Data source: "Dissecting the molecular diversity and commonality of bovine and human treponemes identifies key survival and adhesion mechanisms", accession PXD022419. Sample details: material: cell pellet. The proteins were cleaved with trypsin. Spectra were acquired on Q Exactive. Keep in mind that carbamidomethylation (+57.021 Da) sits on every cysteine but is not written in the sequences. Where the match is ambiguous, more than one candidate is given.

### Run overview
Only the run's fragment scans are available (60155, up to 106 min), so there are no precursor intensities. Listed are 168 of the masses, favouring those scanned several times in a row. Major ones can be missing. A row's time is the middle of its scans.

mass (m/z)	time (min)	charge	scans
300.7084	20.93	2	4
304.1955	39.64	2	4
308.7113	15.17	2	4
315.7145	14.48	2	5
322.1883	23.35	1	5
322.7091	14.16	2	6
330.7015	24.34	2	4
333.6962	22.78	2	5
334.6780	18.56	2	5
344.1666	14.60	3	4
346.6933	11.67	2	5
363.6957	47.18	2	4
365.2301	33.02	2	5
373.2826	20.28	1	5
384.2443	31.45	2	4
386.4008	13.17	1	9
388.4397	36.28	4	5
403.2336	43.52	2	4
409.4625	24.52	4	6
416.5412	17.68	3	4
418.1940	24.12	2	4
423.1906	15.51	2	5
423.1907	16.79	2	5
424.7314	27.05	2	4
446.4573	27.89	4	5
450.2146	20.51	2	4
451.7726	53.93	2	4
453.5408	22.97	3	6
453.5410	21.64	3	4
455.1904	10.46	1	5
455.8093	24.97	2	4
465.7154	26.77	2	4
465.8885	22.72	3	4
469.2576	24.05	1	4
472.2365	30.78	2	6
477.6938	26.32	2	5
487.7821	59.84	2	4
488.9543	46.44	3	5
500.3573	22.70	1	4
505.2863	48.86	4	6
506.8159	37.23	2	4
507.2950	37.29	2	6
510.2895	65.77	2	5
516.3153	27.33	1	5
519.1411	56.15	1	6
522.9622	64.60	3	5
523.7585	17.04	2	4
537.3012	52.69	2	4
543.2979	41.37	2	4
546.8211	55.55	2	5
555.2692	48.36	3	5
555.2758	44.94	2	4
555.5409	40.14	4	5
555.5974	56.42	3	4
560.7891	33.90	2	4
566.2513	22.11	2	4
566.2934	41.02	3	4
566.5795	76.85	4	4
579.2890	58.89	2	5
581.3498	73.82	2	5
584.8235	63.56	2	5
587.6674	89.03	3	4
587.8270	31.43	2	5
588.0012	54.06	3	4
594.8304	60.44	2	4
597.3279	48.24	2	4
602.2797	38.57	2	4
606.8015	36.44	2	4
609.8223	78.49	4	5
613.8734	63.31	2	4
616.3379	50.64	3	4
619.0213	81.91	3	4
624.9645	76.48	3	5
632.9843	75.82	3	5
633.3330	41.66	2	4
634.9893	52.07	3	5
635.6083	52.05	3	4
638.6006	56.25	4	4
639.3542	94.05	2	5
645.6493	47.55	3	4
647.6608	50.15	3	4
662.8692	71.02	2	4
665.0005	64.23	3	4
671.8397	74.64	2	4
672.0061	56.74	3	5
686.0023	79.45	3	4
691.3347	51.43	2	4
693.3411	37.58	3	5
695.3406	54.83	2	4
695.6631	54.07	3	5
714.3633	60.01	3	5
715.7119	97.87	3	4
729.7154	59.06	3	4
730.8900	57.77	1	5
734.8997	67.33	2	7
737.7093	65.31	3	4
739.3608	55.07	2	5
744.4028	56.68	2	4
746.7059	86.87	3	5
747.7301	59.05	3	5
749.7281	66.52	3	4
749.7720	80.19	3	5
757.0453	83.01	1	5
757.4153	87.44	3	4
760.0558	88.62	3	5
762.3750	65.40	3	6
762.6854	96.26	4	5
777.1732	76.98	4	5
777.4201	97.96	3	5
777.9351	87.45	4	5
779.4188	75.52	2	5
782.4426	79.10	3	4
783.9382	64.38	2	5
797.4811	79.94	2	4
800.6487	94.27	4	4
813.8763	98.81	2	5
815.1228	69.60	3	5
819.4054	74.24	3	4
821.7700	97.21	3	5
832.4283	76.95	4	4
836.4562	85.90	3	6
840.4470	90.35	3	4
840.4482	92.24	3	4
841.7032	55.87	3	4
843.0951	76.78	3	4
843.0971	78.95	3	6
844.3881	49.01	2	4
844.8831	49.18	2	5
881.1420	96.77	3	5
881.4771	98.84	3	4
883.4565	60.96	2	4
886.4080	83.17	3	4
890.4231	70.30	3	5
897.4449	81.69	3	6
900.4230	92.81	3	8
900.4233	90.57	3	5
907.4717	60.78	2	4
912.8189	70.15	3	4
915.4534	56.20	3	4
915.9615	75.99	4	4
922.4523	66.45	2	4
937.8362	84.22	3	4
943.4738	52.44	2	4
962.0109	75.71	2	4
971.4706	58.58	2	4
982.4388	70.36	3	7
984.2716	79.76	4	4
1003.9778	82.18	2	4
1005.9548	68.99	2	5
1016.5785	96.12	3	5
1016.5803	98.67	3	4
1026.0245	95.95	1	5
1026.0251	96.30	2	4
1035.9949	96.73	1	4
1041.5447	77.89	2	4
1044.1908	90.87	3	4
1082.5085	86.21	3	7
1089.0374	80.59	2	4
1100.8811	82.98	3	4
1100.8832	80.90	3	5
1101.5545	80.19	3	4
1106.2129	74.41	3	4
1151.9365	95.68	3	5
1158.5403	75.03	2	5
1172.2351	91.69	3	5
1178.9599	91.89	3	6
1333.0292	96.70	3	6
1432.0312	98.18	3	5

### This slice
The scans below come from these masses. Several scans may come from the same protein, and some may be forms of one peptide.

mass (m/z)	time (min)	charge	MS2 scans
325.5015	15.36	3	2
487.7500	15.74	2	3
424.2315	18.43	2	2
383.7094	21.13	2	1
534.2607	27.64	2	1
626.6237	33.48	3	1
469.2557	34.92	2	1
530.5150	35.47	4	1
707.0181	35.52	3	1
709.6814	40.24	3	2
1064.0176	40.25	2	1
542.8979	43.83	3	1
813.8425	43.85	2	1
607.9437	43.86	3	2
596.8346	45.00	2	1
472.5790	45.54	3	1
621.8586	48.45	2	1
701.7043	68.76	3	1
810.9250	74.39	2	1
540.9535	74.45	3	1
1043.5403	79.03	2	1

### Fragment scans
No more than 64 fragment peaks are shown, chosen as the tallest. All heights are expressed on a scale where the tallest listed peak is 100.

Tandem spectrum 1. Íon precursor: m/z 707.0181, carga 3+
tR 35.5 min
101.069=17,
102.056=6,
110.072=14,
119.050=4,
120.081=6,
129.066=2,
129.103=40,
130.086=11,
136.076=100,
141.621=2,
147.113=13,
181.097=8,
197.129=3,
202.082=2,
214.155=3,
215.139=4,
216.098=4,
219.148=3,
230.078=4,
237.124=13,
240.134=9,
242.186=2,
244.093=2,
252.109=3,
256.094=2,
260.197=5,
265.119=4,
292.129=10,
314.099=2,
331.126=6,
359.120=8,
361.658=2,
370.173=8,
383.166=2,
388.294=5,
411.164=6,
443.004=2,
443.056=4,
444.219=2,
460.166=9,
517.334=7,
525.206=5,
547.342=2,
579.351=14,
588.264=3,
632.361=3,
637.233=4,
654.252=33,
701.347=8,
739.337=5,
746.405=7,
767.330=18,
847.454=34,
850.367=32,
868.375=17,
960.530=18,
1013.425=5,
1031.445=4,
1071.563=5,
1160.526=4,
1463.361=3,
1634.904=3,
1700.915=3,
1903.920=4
First choice: GSEHNEITYQITNDEKIK - high, 99%
From: DUF4097 domain-containing protein (FUT82_05010, A0AAE6IT52, Treponema phagedenis)
Labelled peaks: 102.056 = imm. E, 110.072 = imm. H, 129.103 = y1-H2O, 130.086 = y1-NH3, 136.076 = imm. Y, 147.113 = y1, 197.129 = IT-H2O internal, 202.082 = ND-CO internal, 215.139 = IT internal, 216.098 = TN internal, 230.078 = ND internal, 237.124 = TY-CO internal, 242.186 = y2-H2O, 244.093 = NE internal, 252.109 = HN internal, 256.094 = b3-H2O, 260.197 = y2, 265.119 = TY internal, 292.129 = YQ internal, 331.126 = TND internal, 359.120 = NDE internal, 383.166 = a4, 388.294 = y3, 411.164 = b4, 460.166 = TNDE internal, 517.334 = y4, 525.206 = b5, 632.361 = y5, 654.252 = b6, 701.347 = precursor-NH3+++, 739.337 = a7, 746.405 = y6, 767.330 = b7, 847.454 = y7, 850.367 = b8-H2O, 868.375 = b8, 960.530 = y8, 1013.425 = b9-H2O, 1031.445 = b9, 1071.563 = y9-NH3

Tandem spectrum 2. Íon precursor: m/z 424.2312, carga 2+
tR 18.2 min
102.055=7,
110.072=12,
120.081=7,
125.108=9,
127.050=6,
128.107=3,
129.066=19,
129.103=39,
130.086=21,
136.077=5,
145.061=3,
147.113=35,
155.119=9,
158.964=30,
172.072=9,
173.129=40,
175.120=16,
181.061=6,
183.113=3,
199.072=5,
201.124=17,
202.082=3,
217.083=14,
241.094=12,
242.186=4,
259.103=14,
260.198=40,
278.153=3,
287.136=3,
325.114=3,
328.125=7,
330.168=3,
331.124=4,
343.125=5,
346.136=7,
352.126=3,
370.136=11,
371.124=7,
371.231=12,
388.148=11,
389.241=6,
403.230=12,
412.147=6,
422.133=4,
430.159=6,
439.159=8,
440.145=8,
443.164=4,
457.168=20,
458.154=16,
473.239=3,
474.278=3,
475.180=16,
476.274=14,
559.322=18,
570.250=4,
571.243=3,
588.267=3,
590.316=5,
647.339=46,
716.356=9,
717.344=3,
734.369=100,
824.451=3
First choice: LSGNSEIK - high, 99%
From: DUF4097 domain-containing protein (FUT82_05010, A0AAE6IT52, Treponema phagedenis)
Labelled peaks: 102.055 = imm. E, 127.050 = SG-H2O internal, 129.103 = y1-H2O, 130.086 = y1-NH3, 145.061 = SG internal, 147.113 = y1, 172.072 = GN internal, 173.129 = a2, 183.113 = b2-H2O, 199.072 = SE-H2O internal, 201.124 = b2, 202.082 = NS internal, 217.083 = SE internal, 241.094 = SGN-H2O internal, 242.186 = y2-H2O, 259.103 = SGN internal, 260.198 = y2, 330.168 = SEI internal, 331.124 = NSE internal, 346.136 = SGNS internal, 371.231 = y3-H2O, 388.148 = GNSE internal, 389.241 = y3, 476.274 = y4, 570.250 = b6-H2O, 571.243 = b6-NH3, 588.267 = b6, 590.316 = y5, 647.339 = y6, 716.356 = y7-H2O, 717.344 = y7-NH3, 734.369 = y7

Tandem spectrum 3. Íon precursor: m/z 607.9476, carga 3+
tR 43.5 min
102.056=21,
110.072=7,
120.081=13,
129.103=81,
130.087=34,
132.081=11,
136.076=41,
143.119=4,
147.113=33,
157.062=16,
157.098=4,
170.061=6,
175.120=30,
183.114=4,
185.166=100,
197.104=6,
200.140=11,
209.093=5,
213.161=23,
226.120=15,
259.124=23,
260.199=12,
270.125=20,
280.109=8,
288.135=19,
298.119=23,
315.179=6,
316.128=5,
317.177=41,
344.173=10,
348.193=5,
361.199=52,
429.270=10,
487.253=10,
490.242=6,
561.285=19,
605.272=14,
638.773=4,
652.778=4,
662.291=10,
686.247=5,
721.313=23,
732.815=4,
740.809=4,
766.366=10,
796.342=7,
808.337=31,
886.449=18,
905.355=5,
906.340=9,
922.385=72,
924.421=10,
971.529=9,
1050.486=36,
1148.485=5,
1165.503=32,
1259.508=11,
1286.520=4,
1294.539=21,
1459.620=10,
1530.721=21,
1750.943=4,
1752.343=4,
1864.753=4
First choice: VIEWEDKNSCAEWR - high, 99%
From: Uncharacterized protein (FUT82_11610, A0A0B7GYN6, Treponema phagedenis)
Labelled peaks: 102.056 = imm. E, 175.120 = y1, 185.166 = a2, 213.161 = b2, 288.135 = EW-CO internal, 298.119 = EW-H2O internal, 316.128 = EW internal, 344.173 = y2-NH3, 361.199 = y2, 490.242 = y3, 561.285 = y4, 638.773 = y10-H2O++, 721.313 = y5, 740.809 = y11++, 796.342 = y12-H2O++, 808.337 = y6, 905.355 = y7-NH3, 922.385 = y7, 1050.486 = y8, 1148.485 = y9-NH3, 1165.503 = y9, 1294.539 = y10

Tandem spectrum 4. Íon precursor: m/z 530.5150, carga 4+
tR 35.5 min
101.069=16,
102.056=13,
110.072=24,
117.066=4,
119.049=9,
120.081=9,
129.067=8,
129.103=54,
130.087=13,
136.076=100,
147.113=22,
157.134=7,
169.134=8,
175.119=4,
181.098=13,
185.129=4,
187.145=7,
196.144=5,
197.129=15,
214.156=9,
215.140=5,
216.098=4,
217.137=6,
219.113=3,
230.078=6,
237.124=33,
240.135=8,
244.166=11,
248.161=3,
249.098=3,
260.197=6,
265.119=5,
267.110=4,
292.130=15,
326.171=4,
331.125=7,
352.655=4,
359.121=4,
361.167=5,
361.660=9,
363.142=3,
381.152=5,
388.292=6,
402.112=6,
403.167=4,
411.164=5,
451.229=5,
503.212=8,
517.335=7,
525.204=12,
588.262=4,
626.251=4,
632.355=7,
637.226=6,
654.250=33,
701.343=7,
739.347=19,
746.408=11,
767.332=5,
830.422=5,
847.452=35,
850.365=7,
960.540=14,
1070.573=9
Same neutral mass as scan 1, in a different charge state and at about the same time. The peaks in common include that scan's y1, y2, y3, y4, y5, y6, y7 and y8.
First choice: GSEHNEITYQITNDEKIK - high, 99%
From: DUF4097 domain-containing protein (FUT82_05010, A0AAE6IT52, Treponema phagedenis)
Labelled peaks: 102.056 = imm. E, 110.072 = imm. H, 117.066 = a2, 129.103 = y1-H2O, 130.087 = y1-NH3, 136.076 = imm. Y, 147.113 = y1, 187.145 = IT-CO internal, 197.129 = IT-H2O internal, 215.140 = IT internal, 216.098 = TN internal, 230.078 = ND internal, 237.124 = TY-CO internal, 249.098 = EH-H2O internal, 260.197 = y2, 265.119 = TY internal, 267.110 = EH internal, 292.130 = YQ internal, 331.125 = TND internal, 359.121 = NDE internal, 363.142 = EHN-H2O internal, 381.152 = EHN internal, 388.292 = y3, 411.164 = b4, 517.335 = y4, 525.204 = b5, 626.251 = a6, 632.355 = y5, 637.226 = b6-NH3, 654.250 = b6, 746.408 = y6, 767.332 = b7, 830.422 = y7-NH3, 847.452 = y7, 850.365 = b8-H2O, 960.540 = y8, 1070.573 = y9-H2O

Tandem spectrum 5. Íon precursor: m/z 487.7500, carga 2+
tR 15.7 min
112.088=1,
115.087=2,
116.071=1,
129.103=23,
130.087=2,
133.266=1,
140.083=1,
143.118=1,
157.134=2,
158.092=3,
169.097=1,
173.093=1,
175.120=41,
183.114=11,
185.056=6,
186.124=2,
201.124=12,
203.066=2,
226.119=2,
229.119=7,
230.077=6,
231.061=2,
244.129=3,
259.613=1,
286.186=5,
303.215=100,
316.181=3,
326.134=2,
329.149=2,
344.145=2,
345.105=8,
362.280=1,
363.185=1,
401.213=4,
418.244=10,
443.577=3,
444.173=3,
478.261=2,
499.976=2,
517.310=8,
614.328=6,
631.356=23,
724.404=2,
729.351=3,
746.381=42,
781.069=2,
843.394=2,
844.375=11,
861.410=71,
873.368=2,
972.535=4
First choice: IDDNVDKR - high, 99%
From: DUF4097 domain-containing protein (FUT82_05010, A0AAE6IT52, Treponema phagedenis)
Labelled peaks: 112.088 = imm. R-NH3, 158.092 = y1-NH3, 175.120 = y1, 201.124 = a2, 203.066 = DD-CO internal, 229.119 = b2, 230.077 = DN internal, 231.061 = DD internal, 244.129 = DK internal, 286.186 = y2-NH3, 303.215 = y2, 316.181 = y5++, 326.134 = b3-H2O, 329.149 = DNV internal, 344.145 = b3, 345.105 = DDN internal, 401.213 = y3-NH3, 418.244 = y3, 444.173 = DDNV internal, 517.310 = y4, 614.328 = y5-NH3, 631.356 = y5, 729.351 = y6-NH3, 746.381 = y6, 843.394 = y7-H2O, 844.375 = y7-NH3, 861.410 = y7

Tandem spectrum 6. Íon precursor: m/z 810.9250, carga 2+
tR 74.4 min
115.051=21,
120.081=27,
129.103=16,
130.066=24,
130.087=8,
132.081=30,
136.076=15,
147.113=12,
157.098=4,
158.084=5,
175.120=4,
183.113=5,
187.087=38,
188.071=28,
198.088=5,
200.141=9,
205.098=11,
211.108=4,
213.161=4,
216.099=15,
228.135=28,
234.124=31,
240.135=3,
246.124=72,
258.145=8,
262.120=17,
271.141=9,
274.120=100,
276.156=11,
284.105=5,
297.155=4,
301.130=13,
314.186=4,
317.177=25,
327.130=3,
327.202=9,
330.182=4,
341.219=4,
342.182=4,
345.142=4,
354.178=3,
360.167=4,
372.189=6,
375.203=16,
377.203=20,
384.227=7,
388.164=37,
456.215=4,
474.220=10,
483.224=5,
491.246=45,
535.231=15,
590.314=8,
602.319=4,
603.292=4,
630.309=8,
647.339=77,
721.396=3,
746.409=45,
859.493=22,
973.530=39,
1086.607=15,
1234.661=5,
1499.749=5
First choice: SWNFLNLVGVNTEK - high, 99%
From: DUF4097 domain-containing protein (FUT82_05010, A0AAE6IT52, Treponema phagedenis)
Labelled peaks: 120.081 = imm. F, 129.103 = y1-H2O, 130.087 = y1-NH3, 147.113 = y1, 157.098 = VG internal, 198.088 = NT-H2O internal, 200.141 = LN-CO internal, 213.161 = LV internal, 216.099 = NT internal, 228.135 = LN internal, 234.124 = NF-CO internal, 246.124 = a2, 258.145 = y2-H2O, 262.120 = NF internal, 271.141 = GVN internal, 274.120 = b2, 276.156 = y2, 301.130 = WN internal, 327.130 = NTE-H2O internal, 327.202 = NLV internal, 341.219 = LNL internal, 345.142 = NTE internal, 360.167 = a3, 372.189 = GVNT internal, 375.203 = NFL internal, 377.203 = y3, 384.227 = NLVG internal, 388.164 = b3, 474.220 = y4-NH3, 491.246 = y4, 535.231 = b4, 590.314 = y5, 630.309 = b5-H2O, 647.339 = y6, 746.409 = y7, 859.493 = y8, 973.530 = y9, 1086.607 = y10

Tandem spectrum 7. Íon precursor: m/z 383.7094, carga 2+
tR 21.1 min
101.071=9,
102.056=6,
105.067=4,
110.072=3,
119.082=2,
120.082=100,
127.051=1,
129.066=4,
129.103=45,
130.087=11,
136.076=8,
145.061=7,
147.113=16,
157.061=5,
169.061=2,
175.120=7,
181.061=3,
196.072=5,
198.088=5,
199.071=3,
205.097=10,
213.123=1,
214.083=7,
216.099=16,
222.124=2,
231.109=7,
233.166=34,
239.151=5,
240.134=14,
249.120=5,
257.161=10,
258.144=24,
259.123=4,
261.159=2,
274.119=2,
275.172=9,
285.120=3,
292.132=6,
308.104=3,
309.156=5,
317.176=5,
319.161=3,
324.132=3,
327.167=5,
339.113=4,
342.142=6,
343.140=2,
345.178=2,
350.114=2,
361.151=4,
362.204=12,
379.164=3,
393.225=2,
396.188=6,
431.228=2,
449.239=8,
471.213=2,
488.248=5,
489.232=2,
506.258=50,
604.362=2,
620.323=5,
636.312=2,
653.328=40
First choice: IFGSSQK - high, 99%
From: DUF4097 domain-containing protein (FUT82_05010, A0AAE6IT52, Treponema phagedenis)
Labelled peaks: 101.071 = imm. Q, 120.082 = imm. F, 127.051 = GS-H2O internal, 129.103 = y1-H2O, 130.087 = y1-NH3, 145.061 = GS internal, 147.113 = y1, 198.088 = SQ-H2O internal, 205.097 = FG internal, 216.099 = SQ internal, 233.166 = a2, 257.161 = y2-H2O, 258.144 = y2-NH3, 261.159 = b2, 274.119 = FGS-H2O internal, 275.172 = y2, 292.132 = FGS internal, 327.167 = y6++, 345.178 = y3-NH3, 362.204 = y3, 379.164 = FGSS internal, 431.228 = y4-H2O, 449.239 = y4, 488.248 = y5-H2O, 489.232 = y5-NH3, 506.258 = y5, 653.328 = y6

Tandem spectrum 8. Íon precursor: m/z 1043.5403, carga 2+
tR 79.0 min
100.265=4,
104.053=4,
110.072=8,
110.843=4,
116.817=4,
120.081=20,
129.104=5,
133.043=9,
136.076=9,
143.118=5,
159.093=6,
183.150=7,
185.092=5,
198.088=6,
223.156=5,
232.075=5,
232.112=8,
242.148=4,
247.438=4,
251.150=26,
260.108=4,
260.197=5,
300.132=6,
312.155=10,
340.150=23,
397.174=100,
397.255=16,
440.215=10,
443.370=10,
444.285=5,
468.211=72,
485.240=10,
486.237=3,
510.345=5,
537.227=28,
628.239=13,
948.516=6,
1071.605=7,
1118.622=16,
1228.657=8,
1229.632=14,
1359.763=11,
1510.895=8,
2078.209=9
First choice: (-17.03)-QDIGACVLQGLSTYSLHLK - high, 99%
From: DUF4097 domain-containing protein (FUT82_05010, A0AAE6IT52, Treponema phagedenis)
Labelled peaks: 110.072 = imm. H, 129.104 = y1-H2O, 133.043 = imm. C(cam), 136.076 = imm. Y, 223.156 = LH-CO internal, 232.075 = AC internal, 232.112 = CV-CO internal, 242.148 = LQ internal, 251.150 = LH internal, 260.108 = CV internal, 260.197 = y2, 312.155 = a3, 340.150 = b3, 397.174 = b4, 397.255 = y3, 440.215 = a5, 468.211 = b5, 510.345 = y4, 628.239 = b6, 948.516 = y8, 1118.622 = y10, 1359.763 = y12

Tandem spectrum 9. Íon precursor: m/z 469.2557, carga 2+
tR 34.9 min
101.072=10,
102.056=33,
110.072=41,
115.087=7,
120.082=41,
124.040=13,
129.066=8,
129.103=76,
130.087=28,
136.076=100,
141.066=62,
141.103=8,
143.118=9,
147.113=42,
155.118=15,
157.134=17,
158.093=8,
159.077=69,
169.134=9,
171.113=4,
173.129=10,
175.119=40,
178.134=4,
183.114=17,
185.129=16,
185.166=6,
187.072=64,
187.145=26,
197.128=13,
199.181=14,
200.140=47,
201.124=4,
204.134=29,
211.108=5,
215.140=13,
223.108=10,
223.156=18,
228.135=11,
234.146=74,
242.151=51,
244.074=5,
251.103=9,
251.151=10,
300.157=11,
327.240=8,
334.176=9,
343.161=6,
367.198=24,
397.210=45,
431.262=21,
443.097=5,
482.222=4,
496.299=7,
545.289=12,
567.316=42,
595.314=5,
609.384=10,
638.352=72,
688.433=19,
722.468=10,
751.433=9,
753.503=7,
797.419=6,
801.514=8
First choice: GEIAGLYSK - high, 99%
From: Uncharacterized protein (FUT82_11610, A0A0B7GYN6, Treponema phagedenis)
Labelled peaks: 102.056 = imm. E, 129.103 = y1-H2O, 130.087 = y1-NH3, 136.076 = imm. Y, 147.113 = y1, 159.077 = a2, 187.072 = b2, 234.146 = y2, 242.151 = IAG internal, 300.157 = b3, 334.176 = GLY internal, 397.210 = y3, 567.316 = y5, 638.352 = y6, 751.433 = y7

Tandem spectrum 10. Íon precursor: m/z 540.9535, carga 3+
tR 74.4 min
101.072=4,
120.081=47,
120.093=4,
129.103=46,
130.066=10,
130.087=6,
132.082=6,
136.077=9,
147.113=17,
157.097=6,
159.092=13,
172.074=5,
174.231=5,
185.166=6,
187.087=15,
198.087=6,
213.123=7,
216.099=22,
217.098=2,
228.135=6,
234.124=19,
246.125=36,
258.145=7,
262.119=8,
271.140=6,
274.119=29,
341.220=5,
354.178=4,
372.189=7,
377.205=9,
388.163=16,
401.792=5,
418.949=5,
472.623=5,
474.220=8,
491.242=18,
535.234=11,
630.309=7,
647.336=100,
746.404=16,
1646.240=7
Same neutral mass as scan 6, in a different charge state and at about the same time. Recurring here: scan 6's b2, b3, b4, y1, y3, y4, y6 and y7.
First choice: SWNFLNLVGVNTEK - high, 99%
From: DUF4097 domain-containing protein (FUT82_05010, A0AAE6IT52, Treponema phagedenis)
Labelled peaks: 120.081 = imm. F, 129.103 = y1-H2O, 130.066 = y2-NH3++, 130.087 = y1-NH3, 147.113 = y1, 157.097 = VG internal, 159.092 = imm. W, 198.087 = NT-H2O internal, 216.099 = NT internal, 228.135 = LN internal, 234.124 = NF-CO internal, 246.125 = y4++, 258.145 = y2-H2O, 262.119 = NF internal, 271.140 = GVN internal, 274.119 = b2, 341.220 = LNL internal, 372.189 = GVNT internal, 377.205 = y3, 388.163 = b3, 474.220 = y4-NH3, 491.242 = y4, 535.234 = b4, 630.309 = b5-H2O, 647.336 = y6, 746.404 = y7

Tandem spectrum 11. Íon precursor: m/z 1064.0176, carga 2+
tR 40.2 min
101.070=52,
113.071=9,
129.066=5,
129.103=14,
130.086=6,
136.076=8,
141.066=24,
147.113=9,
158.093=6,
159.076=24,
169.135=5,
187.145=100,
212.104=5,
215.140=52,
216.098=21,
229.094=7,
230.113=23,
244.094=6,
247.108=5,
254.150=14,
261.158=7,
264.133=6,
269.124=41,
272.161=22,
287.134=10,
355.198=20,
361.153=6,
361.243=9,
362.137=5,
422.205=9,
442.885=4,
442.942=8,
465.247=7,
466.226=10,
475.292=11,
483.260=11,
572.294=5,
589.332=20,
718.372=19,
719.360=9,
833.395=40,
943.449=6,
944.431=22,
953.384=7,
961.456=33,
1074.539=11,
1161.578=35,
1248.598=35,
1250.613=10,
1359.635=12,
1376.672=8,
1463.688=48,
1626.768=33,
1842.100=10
First choice: TLGTQYSQSSIQDENNTLK - high, 99%
From: DUF4097 domain-containing protein (FUT82_05010, A0AAE6IT52, Treponema phagedenis)
Labelled peaks: 101.070 = imm. Q, 129.103 = y1-H2O, 130.086 = y1-NH3, 136.076 = imm. Y, 141.066 = GT-H2O internal, 147.113 = y1, 159.076 = GT internal, 187.145 = a2, 212.104 = TQ-H2O internal, 215.140 = b2, 216.098 = SQ internal, 229.094 = NN internal, 230.113 = TQ internal, 244.094 = QD internal, 254.150 = b3-H2O, 269.124 = GTQ-H2O internal, 272.161 = b3, 287.134 = GTQ internal, 355.198 = b4-H2O, 361.243 = y3, 475.292 = y4, 483.260 = b5-H2O, 572.294 = y5-NH3, 589.332 = y5, 718.372 = y6, 833.395 = y7, 943.449 = y8-H2O, 944.431 = y8-NH3, 961.456 = y8, 1074.539 = y9, 1161.578 = y10, 1248.598 = y11, 1359.635 = y12-NH3, 1376.672 = y12, 1463.688 = y13, 1626.768 = y14

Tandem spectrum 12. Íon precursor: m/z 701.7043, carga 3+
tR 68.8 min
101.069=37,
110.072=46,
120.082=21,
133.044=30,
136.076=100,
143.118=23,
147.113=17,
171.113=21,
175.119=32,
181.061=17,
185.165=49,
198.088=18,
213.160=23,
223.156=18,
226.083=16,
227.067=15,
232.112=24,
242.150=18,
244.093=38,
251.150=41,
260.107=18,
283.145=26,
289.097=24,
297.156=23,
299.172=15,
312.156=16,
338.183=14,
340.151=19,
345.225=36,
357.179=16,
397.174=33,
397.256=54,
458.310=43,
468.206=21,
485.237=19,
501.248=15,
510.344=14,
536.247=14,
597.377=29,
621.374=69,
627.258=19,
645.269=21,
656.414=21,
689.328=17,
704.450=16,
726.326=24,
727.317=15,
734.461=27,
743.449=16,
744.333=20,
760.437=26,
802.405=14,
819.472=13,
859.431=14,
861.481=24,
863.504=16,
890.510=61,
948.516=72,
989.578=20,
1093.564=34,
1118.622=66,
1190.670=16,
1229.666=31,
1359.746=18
Compared with scan 8, the neutral mass is about 17.03 Da heavier. Recurring here: scan 8's y3, y4, y8 and y10. Moved by the same mass: that scan's b3 to 357.179, b5 to 485.237, b6 to 645.269.
First choice: QDIGACVLQGLSTYSLHLK - high, 99%
From: DUF4097 domain-containing protein (FUT82_05010, A0AAE6IT52, Treponema phagedenis)
Labelled peaks: 101.069 = a1, 110.072 = imm. H, 133.044 = imm. C(cam), 136.076 = imm. Y, 143.118 = IG-CO internal, 147.113 = y1, 171.113 = IG internal, 185.165 = VL-CO internal, 213.160 = VL internal, 223.156 = LH-CO internal, 226.083 = b2-H2O, 227.067 = b2-NH3, 232.112 = CV-CO internal, 242.150 = LQ internal, 244.093 = b2, 251.150 = LH internal, 260.107 = CV internal, 289.097 = GAC internal, 299.172 = LQG internal, 338.183 = SLH internal, 340.151 = b3-NH3, 357.179 = b3, 397.174 = b4-NH3, 397.256 = y3, 468.206 = b5-NH3, 485.237 = b5, 501.248 = CVLQ internal, 510.344 = y4, 597.377 = y5, 627.258 = b6-H2O, 645.269 = b6, 726.326 = b7-H2O, 727.317 = b7-NH3, 744.333 = b7, 760.437 = y6, 861.481 = y7, 948.516 = y8, 1118.622 = y10, 1229.666 = y11-NH3
Apparently also in the isolation window: YFSPDNDGIDDELYIGLR, charge 3, m/z 701.33; its peaks: 175.119 = y1, 345.225 = y3, 458.310 = y4, 621.374 = y5, 734.461 = y6, 863.504 = y7

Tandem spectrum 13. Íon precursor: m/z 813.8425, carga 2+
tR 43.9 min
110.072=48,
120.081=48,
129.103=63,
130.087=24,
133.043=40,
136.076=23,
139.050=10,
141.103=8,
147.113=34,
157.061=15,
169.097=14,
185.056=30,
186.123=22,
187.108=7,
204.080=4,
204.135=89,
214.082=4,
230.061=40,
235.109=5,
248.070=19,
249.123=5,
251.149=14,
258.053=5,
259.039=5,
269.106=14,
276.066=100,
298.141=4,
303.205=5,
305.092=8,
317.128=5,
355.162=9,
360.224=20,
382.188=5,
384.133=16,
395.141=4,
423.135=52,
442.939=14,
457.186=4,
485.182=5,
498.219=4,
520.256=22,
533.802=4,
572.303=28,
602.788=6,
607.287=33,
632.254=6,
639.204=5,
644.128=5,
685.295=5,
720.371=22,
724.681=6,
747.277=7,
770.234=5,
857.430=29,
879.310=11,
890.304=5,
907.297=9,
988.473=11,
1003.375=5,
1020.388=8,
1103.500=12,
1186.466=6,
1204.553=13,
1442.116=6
First choice: CDFTDMHLSCGVGK - high, 99%
From: DUF4097 domain-containing protein (FUT82_05010, A0AAE6IT52, Treponema phagedenis)
Labelled peaks: 110.072 = imm. H, 120.081 = imm. F, 129.103 = y1-H2O, 130.087 = y1-NH3, 133.043 = a1, 147.113 = y1, 186.123 = y2-H2O, 187.108 = y2-NH3, 204.135 = y2, 248.070 = a2, 249.123 = FT internal, 251.149 = HL internal, 258.053 = b2-H2O, 269.106 = MH internal, 276.066 = b2, 303.205 = y3, 305.092 = SCG internal, 317.128 = CGV internal, 360.224 = y4, 382.188 = MHL internal, 384.133 = DMH internal, 395.141 = a3, 423.135 = b3, 485.182 = TDMH internal, 520.256 = y5, 602.788 = y11++, 607.287 = y6, 639.204 = b5, 720.371 = y7, 857.430 = y8, 879.310 = a7, 907.297 = b7, 988.473 = y9, 1020.388 = b8, 1103.500 = y10, 1204.553 = y11

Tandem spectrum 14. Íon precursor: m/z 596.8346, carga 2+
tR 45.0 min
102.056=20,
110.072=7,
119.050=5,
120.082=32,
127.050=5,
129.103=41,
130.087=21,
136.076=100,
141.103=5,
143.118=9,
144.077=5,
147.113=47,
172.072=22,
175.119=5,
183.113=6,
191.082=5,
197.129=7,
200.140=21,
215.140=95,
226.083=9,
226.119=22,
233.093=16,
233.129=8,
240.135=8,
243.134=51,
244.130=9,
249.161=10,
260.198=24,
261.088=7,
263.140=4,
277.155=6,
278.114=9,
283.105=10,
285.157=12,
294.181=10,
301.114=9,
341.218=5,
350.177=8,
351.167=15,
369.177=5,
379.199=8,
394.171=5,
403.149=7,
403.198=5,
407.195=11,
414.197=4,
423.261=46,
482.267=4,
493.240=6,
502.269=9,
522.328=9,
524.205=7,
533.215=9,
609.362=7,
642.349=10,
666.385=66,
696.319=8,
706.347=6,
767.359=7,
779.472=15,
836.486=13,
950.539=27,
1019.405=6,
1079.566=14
First choice: IENGIGSVYLK - high, 99%
From: DUF4097 domain-containing protein (FUT82_05010, A0AAE6IT52, Treponema phagedenis)
Labelled peaks: 102.056 = imm. E, 129.103 = y1-H2O, 130.087 = y1-NH3, 136.076 = imm. Y, 144.077 = NG-CO internal, 147.113 = y1, 172.072 = NG internal, 215.140 = a2, 226.119 = GSV-H2O internal, 243.134 = b2, 244.130 = GSV internal, 249.161 = YL-CO internal, 260.198 = y2, 263.140 = VY internal, 277.155 = YL internal, 283.105 = ENG-H2O internal, 285.157 = NGI internal, 301.114 = ENG internal, 407.195 = GSVY internal, 414.197 = b4, 423.261 = y3, 522.328 = y4, 609.362 = y5, 666.385 = y6, 779.472 = y7, 836.486 = y8, 950.539 = y9, 1079.566 = y10

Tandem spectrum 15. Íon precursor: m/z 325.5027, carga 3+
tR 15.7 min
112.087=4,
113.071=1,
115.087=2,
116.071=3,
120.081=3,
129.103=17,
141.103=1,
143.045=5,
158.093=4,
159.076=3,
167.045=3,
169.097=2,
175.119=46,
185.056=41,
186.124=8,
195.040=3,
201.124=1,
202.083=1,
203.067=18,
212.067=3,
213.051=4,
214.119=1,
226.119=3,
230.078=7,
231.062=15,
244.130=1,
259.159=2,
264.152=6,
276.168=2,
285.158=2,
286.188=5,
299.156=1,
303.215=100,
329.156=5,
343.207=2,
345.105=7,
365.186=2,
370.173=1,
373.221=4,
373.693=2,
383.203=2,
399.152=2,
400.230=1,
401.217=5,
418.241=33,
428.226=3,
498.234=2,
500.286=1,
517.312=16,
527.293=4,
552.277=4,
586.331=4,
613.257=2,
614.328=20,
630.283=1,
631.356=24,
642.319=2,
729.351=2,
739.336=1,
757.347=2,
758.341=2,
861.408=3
Same neutral mass as scan 5, in a different charge state and at about the same time. Recurring here: scan 5's y1, y2, y3, y4, y5 and y7.
First choice: IDDNVDKR - high, 99%
From: DUF4097 domain-containing protein (FUT82_05010, A0AAE6IT52, Treponema phagedenis)
Labelled peaks: 112.087 = imm. R-NH3, 158.093 = y1-NH3, 175.119 = y1, 186.124 = NV-CO internal, 201.124 = a2, 202.083 = DN-CO internal, 203.067 = DD-CO internal, 214.119 = NV internal, 230.078 = DN internal, 231.062 = DD internal, 244.130 = DK internal, 259.159 = y4++, 286.188 = y2-NH3, 303.215 = y2, 345.105 = DDN internal, 373.693 = y6++, 400.230 = y3-H2O, 401.217 = y3-NH3, 418.241 = y3, 500.286 = y4-NH3, 517.312 = y4, 614.328 = y5-NH3, 631.356 = y5, 729.351 = y6-NH3, 861.408 = y7

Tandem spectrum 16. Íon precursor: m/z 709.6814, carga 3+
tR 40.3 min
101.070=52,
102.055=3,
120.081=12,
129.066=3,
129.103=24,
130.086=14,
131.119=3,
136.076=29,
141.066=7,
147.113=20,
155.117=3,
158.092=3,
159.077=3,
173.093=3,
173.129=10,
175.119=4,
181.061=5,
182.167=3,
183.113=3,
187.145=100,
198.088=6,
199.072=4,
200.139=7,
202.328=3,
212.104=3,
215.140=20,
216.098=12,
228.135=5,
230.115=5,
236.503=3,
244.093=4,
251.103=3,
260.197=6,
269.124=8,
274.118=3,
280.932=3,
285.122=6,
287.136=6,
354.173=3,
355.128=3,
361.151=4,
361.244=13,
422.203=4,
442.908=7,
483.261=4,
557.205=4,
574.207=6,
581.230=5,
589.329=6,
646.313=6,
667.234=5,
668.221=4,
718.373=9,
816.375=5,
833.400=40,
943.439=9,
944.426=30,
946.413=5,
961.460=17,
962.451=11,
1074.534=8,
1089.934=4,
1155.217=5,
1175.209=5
The same neutral mass as scan 11, in a different charge state and at about the same time. Recurring here: that scan's b2, y1, y3, y5, y6, y7, y8 and y9.
First choice: TLGTQYSQSSIQDENNTLK - high, 99%
From: DUF4097 domain-containing protein (FUT82_05010, A0AAE6IT52, Treponema phagedenis)
Labelled peaks: 101.070 = imm. Q, 102.055 = imm. E, 129.103 = y1-H2O, 130.086 = y1-NH3, 136.076 = imm. Y, 141.066 = GT-H2O internal, 147.113 = y1, 159.077 = GT internal, 187.145 = a2, 198.088 = SQ-H2O internal, 212.104 = TQ-H2O internal, 215.140 = b2, 216.098 = SQ internal, 230.115 = TQ internal, 244.093 = QD internal, 251.103 = YS internal, 260.197 = y2, 269.124 = GTQ-H2O internal, 287.136 = GTQ internal, 361.244 = y3, 483.261 = b5-H2O, 589.329 = y5, 718.373 = y6, 816.375 = y7-NH3, 833.400 = y7, 944.426 = y8-NH3, 961.460 = y8, 1074.534 = y9

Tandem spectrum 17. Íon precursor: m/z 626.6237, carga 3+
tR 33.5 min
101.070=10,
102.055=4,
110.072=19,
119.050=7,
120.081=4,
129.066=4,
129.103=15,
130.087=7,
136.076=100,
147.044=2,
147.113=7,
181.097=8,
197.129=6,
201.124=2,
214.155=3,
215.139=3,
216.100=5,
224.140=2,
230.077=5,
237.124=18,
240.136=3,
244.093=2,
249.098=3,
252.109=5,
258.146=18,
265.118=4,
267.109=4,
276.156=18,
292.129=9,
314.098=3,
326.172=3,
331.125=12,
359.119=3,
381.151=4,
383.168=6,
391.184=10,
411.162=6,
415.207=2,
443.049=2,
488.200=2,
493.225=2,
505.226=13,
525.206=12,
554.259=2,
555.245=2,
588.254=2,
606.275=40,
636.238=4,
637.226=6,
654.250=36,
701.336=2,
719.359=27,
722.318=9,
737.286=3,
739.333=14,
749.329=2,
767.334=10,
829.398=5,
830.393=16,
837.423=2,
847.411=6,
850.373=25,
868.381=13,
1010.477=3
Compared with scan 4, the neutral mass is about 241.18 Da lighter. Recurring here: that scan's b4, b5, b6, b7 and y1. Shifted by that mass: scan 4's y4 to 276.156 (y2 here), y5 to 391.184 (y3 here), y6 to 505.226 (y4 here), y7 to 606.275 (y5 here), y8 to 719.359 (y6 here).
First choice: GSEHNEITYQITNDEK - high, 99%
From: DUF4097 domain-containing protein (FUT82_05010, A0AAE6IT52, Treponema phagedenis)
Labelled peaks: 101.070 = imm. Q, 102.055 = imm. E, 110.072 = imm. H, 129.103 = y1-H2O, 130.087 = y1-NH3, 136.076 = imm. Y, 147.113 = y1, 197.129 = IT-H2O internal, 215.139 = IT internal, 216.100 = TN internal, 230.077 = ND internal, 237.124 = TY-CO internal, 244.093 = NE internal, 249.098 = EH-H2O internal, 252.109 = HN internal, 258.146 = y2-H2O, 265.118 = TY internal, 267.109 = EH internal, 276.156 = y2, 292.129 = YQ internal, 331.125 = TND internal, 359.119 = NDE internal, 381.151 = EHN internal, 383.168 = a4, 391.184 = y3, 411.162 = b4, 415.207 = y7-H2O++, 488.200 = y4-NH3, 505.226 = y4, 525.206 = b5, 606.275 = y5, 636.238 = b6-H2O, 637.226 = b6-NH3, 654.250 = b6, 719.359 = y6, 749.329 = b7-H2O, 767.334 = b7, 830.393 = y7-NH3, 847.411 = y7, 850.373 = b8-H2O, 868.381 = b8, 1010.477 = y8

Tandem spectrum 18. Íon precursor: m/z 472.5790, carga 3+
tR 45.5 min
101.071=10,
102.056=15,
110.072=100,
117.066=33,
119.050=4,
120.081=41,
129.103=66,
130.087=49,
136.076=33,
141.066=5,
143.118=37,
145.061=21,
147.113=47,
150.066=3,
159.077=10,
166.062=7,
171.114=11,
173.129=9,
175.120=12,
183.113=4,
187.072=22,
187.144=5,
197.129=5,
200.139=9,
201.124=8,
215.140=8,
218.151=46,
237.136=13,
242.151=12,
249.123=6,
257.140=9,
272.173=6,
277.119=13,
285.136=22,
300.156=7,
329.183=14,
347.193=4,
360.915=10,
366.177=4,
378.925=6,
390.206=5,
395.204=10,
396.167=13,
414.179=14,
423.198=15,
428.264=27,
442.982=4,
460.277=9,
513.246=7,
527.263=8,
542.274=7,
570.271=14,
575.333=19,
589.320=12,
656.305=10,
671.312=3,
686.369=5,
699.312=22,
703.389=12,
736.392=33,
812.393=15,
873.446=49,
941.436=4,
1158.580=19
First choice: SGIGEVHFEIEAK - high, 99%
From: DUF4097 domain-containing protein (FUT82_05010, A0AAE6IT52, Treponema phagedenis)
Labelled peaks: 102.056 = imm. E, 110.072 = imm. H, 117.066 = a2, 120.081 = imm. F, 129.103 = y1-H2O, 130.087 = y1-NH3, 143.118 = GI-CO internal, 145.061 = b2, 147.113 = y1, 159.077 = GE-CO internal, 171.114 = GI internal, 187.072 = GE internal, 200.139 = y2-H2O, 201.124 = y2-NH3, 218.151 = y2, 237.136 = VH internal, 249.123 = FE-CO internal, 257.140 = HF-CO internal, 277.119 = FE internal, 285.136 = HF internal, 300.156 = IGE internal, 329.183 = y3-H2O, 347.193 = y3, 366.177 = EVH internal, 390.206 = FEI internal, 396.167 = HFE-H2O internal, 414.179 = HFE internal, 423.198 = GEVH internal, 460.277 = y4, 513.246 = EVHF internal, 527.263 = HFEI internal, 542.274 = y9-H2O++, 589.320 = y5, 736.392 = y6, 873.446 = y7, 1158.580 = y10

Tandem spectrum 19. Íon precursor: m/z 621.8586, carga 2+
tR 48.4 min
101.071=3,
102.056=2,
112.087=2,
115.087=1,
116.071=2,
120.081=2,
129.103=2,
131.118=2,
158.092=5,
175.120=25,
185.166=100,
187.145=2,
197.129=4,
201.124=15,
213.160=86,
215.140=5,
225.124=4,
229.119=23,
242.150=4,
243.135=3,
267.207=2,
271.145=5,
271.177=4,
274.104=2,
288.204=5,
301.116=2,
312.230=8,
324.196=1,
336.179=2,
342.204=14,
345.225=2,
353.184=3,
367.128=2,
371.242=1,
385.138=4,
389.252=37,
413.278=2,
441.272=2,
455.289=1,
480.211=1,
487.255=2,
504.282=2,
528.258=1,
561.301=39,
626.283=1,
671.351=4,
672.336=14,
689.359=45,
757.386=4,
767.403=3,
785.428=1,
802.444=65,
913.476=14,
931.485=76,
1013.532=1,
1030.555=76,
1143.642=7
First choice: VLVELQGDTLR - high, 99%
From: DUF4097 domain-containing protein (FUT82_05010, A0AAE6IT52, Treponema phagedenis)
Labelled peaks: 101.071 = imm. Q, 102.056 = imm. E, 112.087 = imm. R-NH3, 158.092 = y1-NH3, 175.120 = y1, 185.166 = a2, 187.145 = TL-CO internal, 197.129 = TL-H2O internal, 201.124 = VE-CO internal, 213.160 = b2, 215.140 = TL internal, 225.124 = EL-H2O internal, 229.119 = VE internal, 242.150 = LQ internal, 243.135 = EL internal, 271.177 = y2-NH3, 274.104 = GDT internal, 288.204 = y2, 301.116 = QGD internal, 312.230 = b3, 336.179 = y6-H2O++, 342.204 = LVE internal, 371.242 = y3-H2O, 389.252 = y3, 413.278 = a4, 441.272 = b4, 455.289 = LVEL internal, 487.255 = y4-NH3, 504.282 = y4, 561.301 = y5, 671.351 = y6-H2O, 672.336 = y6-NH3, 689.359 = y6, 802.444 = y7, 913.476 = y8-H2O, 931.485 = y8, 1013.532 = y9-NH3, 1030.555 = y9, 1143.642 = y10

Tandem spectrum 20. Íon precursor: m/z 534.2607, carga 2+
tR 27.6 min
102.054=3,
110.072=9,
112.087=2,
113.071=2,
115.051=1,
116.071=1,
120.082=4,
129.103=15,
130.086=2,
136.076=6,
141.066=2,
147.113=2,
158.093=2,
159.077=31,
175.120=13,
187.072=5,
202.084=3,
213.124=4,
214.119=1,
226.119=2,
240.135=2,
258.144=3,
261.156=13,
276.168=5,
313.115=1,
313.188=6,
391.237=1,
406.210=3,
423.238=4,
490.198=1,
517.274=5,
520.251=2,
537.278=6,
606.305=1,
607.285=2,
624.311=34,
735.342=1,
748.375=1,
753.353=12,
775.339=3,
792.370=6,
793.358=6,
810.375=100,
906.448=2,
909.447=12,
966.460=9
First choice: TGVGESNFTR - high, 99%
From: DUF4097 domain-containing protein (FUT82_05010, A0AAE6IT52, Treponema phagedenis)
Labelled peaks: 102.054 = imm. E, 112.087 = imm. R-NH3, 120.082 = imm. F, 141.066 = b2-H2O, 158.093 = y1-NH3, 159.077 = b2, 175.120 = y1, 187.072 = GE internal, 202.084 = SN internal, 214.119 = GVG internal, 240.135 = b3-H2O, 258.144 = b3, 276.168 = y2, 406.210 = y3-NH3, 423.238 = y3, 520.251 = y4-NH3, 537.278 = y4, 606.305 = y5-H2O, 607.285 = y5-NH3, 624.311 = y5, 735.342 = y6-H2O, 753.353 = y6, 775.339 = b8-NH3, 792.370 = y7-H2O, 793.358 = y7-NH3, 810.375 = y7, 909.447 = y8, 966.460 = y9

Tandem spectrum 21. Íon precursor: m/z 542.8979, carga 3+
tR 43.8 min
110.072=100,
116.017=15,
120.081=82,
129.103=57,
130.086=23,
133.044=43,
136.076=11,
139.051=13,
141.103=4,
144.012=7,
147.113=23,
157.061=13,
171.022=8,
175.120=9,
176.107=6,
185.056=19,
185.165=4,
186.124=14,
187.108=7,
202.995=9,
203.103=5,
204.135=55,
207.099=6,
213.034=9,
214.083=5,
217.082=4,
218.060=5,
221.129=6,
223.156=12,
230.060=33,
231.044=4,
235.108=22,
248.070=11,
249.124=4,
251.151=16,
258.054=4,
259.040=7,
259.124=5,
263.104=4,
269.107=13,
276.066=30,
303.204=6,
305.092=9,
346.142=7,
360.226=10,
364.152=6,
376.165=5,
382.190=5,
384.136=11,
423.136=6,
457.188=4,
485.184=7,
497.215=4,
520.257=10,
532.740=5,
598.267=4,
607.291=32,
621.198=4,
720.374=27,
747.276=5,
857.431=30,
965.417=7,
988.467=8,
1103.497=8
The same neutral mass as scan 13, in a different charge state and at about the same time. Recurring here: scan 13's y3, y4, y5, y6, y7, y8, y9 and y10.
First choice: CDFTDMHLSCGVGK - high, 99%
From: DUF4097 domain-containing protein (FUT82_05010, A0AAE6IT52, Treponema phagedenis)
Labelled peaks: 110.072 = imm. H, 120.081 = imm. F, 129.103 = y1-H2O, 130.086 = y1-NH3, 133.044 = a1, 147.113 = y1, 186.124 = y2-H2O, 187.108 = y2-NH3, 204.135 = y2, 217.082 = TD internal, 218.060 = CG internal, 221.129 = FT-CO internal, 223.156 = HL-CO internal, 235.108 = DF-CO internal, 248.070 = a2, 249.124 = FT internal, 251.151 = HL internal, 258.054 = b2-H2O, 263.104 = DF internal, 269.107 = MH internal, 276.066 = b2, 303.204 = y3, 305.092 = SCG internal, 346.142 = DFT-H2O internal, 360.226 = y4, 364.152 = DFT internal, 382.190 = MHL internal, 384.136 = DMH internal, 423.136 = b3, 485.184 = TDMH internal, 520.257 = y5, 607.291 = y6, 621.198 = b5-H2O, 720.374 = y7, 857.431 = y8, 988.467 = y9, 1103.497 = y10

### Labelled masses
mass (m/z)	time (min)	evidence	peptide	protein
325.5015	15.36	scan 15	IDDNVDKR	DUF4097 domain-containing protein (A0AAE6IT52)
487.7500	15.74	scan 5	IDDNVDKR	DUF4097 domain-containing protein (A0AAE6IT52)
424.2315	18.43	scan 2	LSGNSEIK	DUF4097 domain-containing protein (A0AAE6IT52)
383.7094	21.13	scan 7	IFGSSQK	DUF4097 domain-containing protein (A0AAE6IT52)
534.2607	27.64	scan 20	TGVGESNFTR	DUF4097 domain-containing protein (A0AAE6IT52)
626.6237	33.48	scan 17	GSEHNEITYQITNDEK	DUF4097 domain-containing protein (A0AAE6IT52)
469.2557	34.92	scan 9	GEIAGLYSK	Uncharacterized protein (A0A0B7GYN6)
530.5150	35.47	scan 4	GSEHNEITYQITNDEKIK	DUF4097 domain-containing protein (A0AAE6IT52)
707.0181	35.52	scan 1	GSEHNEITYQITNDEKIK	DUF4097 domain-containing protein (A0AAE6IT52)
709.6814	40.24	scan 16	TLGTQYSQSSIQDENNTLK	DUF4097 domain-containing protein (A0AAE6IT52)
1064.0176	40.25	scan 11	TLGTQYSQSSIQDENNTLK	DUF4097 domain-containing protein (A0AAE6IT52)
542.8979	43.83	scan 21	CDFTDMHLSCGVGK	DUF4097 domain-containing protein (A0AAE6IT52)
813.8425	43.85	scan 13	CDFTDMHLSCGVGK	DUF4097 domain-containing protein (A0AAE6IT52)
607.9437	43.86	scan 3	VIEWEDKNSCAEWR	Uncharacterized protein (A0A0B7GYN6)
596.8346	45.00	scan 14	IENGIGSVYLK	DUF4097 domain-containing protein (A0AAE6IT52)
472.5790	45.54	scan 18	SGIGEVHFEIEAK	DUF4097 domain-containing protein (A0AAE6IT52)
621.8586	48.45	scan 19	VLVELQGDTLR	DUF4097 domain-containing protein (A0AAE6IT52)
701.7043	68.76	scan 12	QDIGACVLQGLSTYSLHLK	DUF4097 domain-containing protein (A0AAE6IT52)
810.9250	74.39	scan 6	SWNFLNLVGVNTEK	DUF4097 domain-containing protein (A0AAE6IT52)
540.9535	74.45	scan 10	SWNFLNLVGVNTEK	DUF4097 domain-containing protein (A0AAE6IT52)
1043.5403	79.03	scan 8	(-17.03)-QDIGACVLQGLSTYSLHLK	DUF4097 domain-containing protein (A0AAE6IT52)

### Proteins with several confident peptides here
- Scans 1, 2, 4, 5, 6, 7, 8, 10, 11, 12, 13, 14, 15, 16, 17, 18, 19, 20 and 21: 13 peptides of DUF4097 domain-containing protein (FUT82_05010, A0AAE6IT52, Treponema phagedenis). These scans cover residues 42-48, 92-142, 164-182, 202-225, 232-252 and 277-306 of its 309 residues.
- Scans 3 and 9: 2 peptides of Uncharacterized protein (FUT82_11610, A0A0B7GYN6, Treponema phagedenis). These scans cover residues 112-134 of its 135 residues.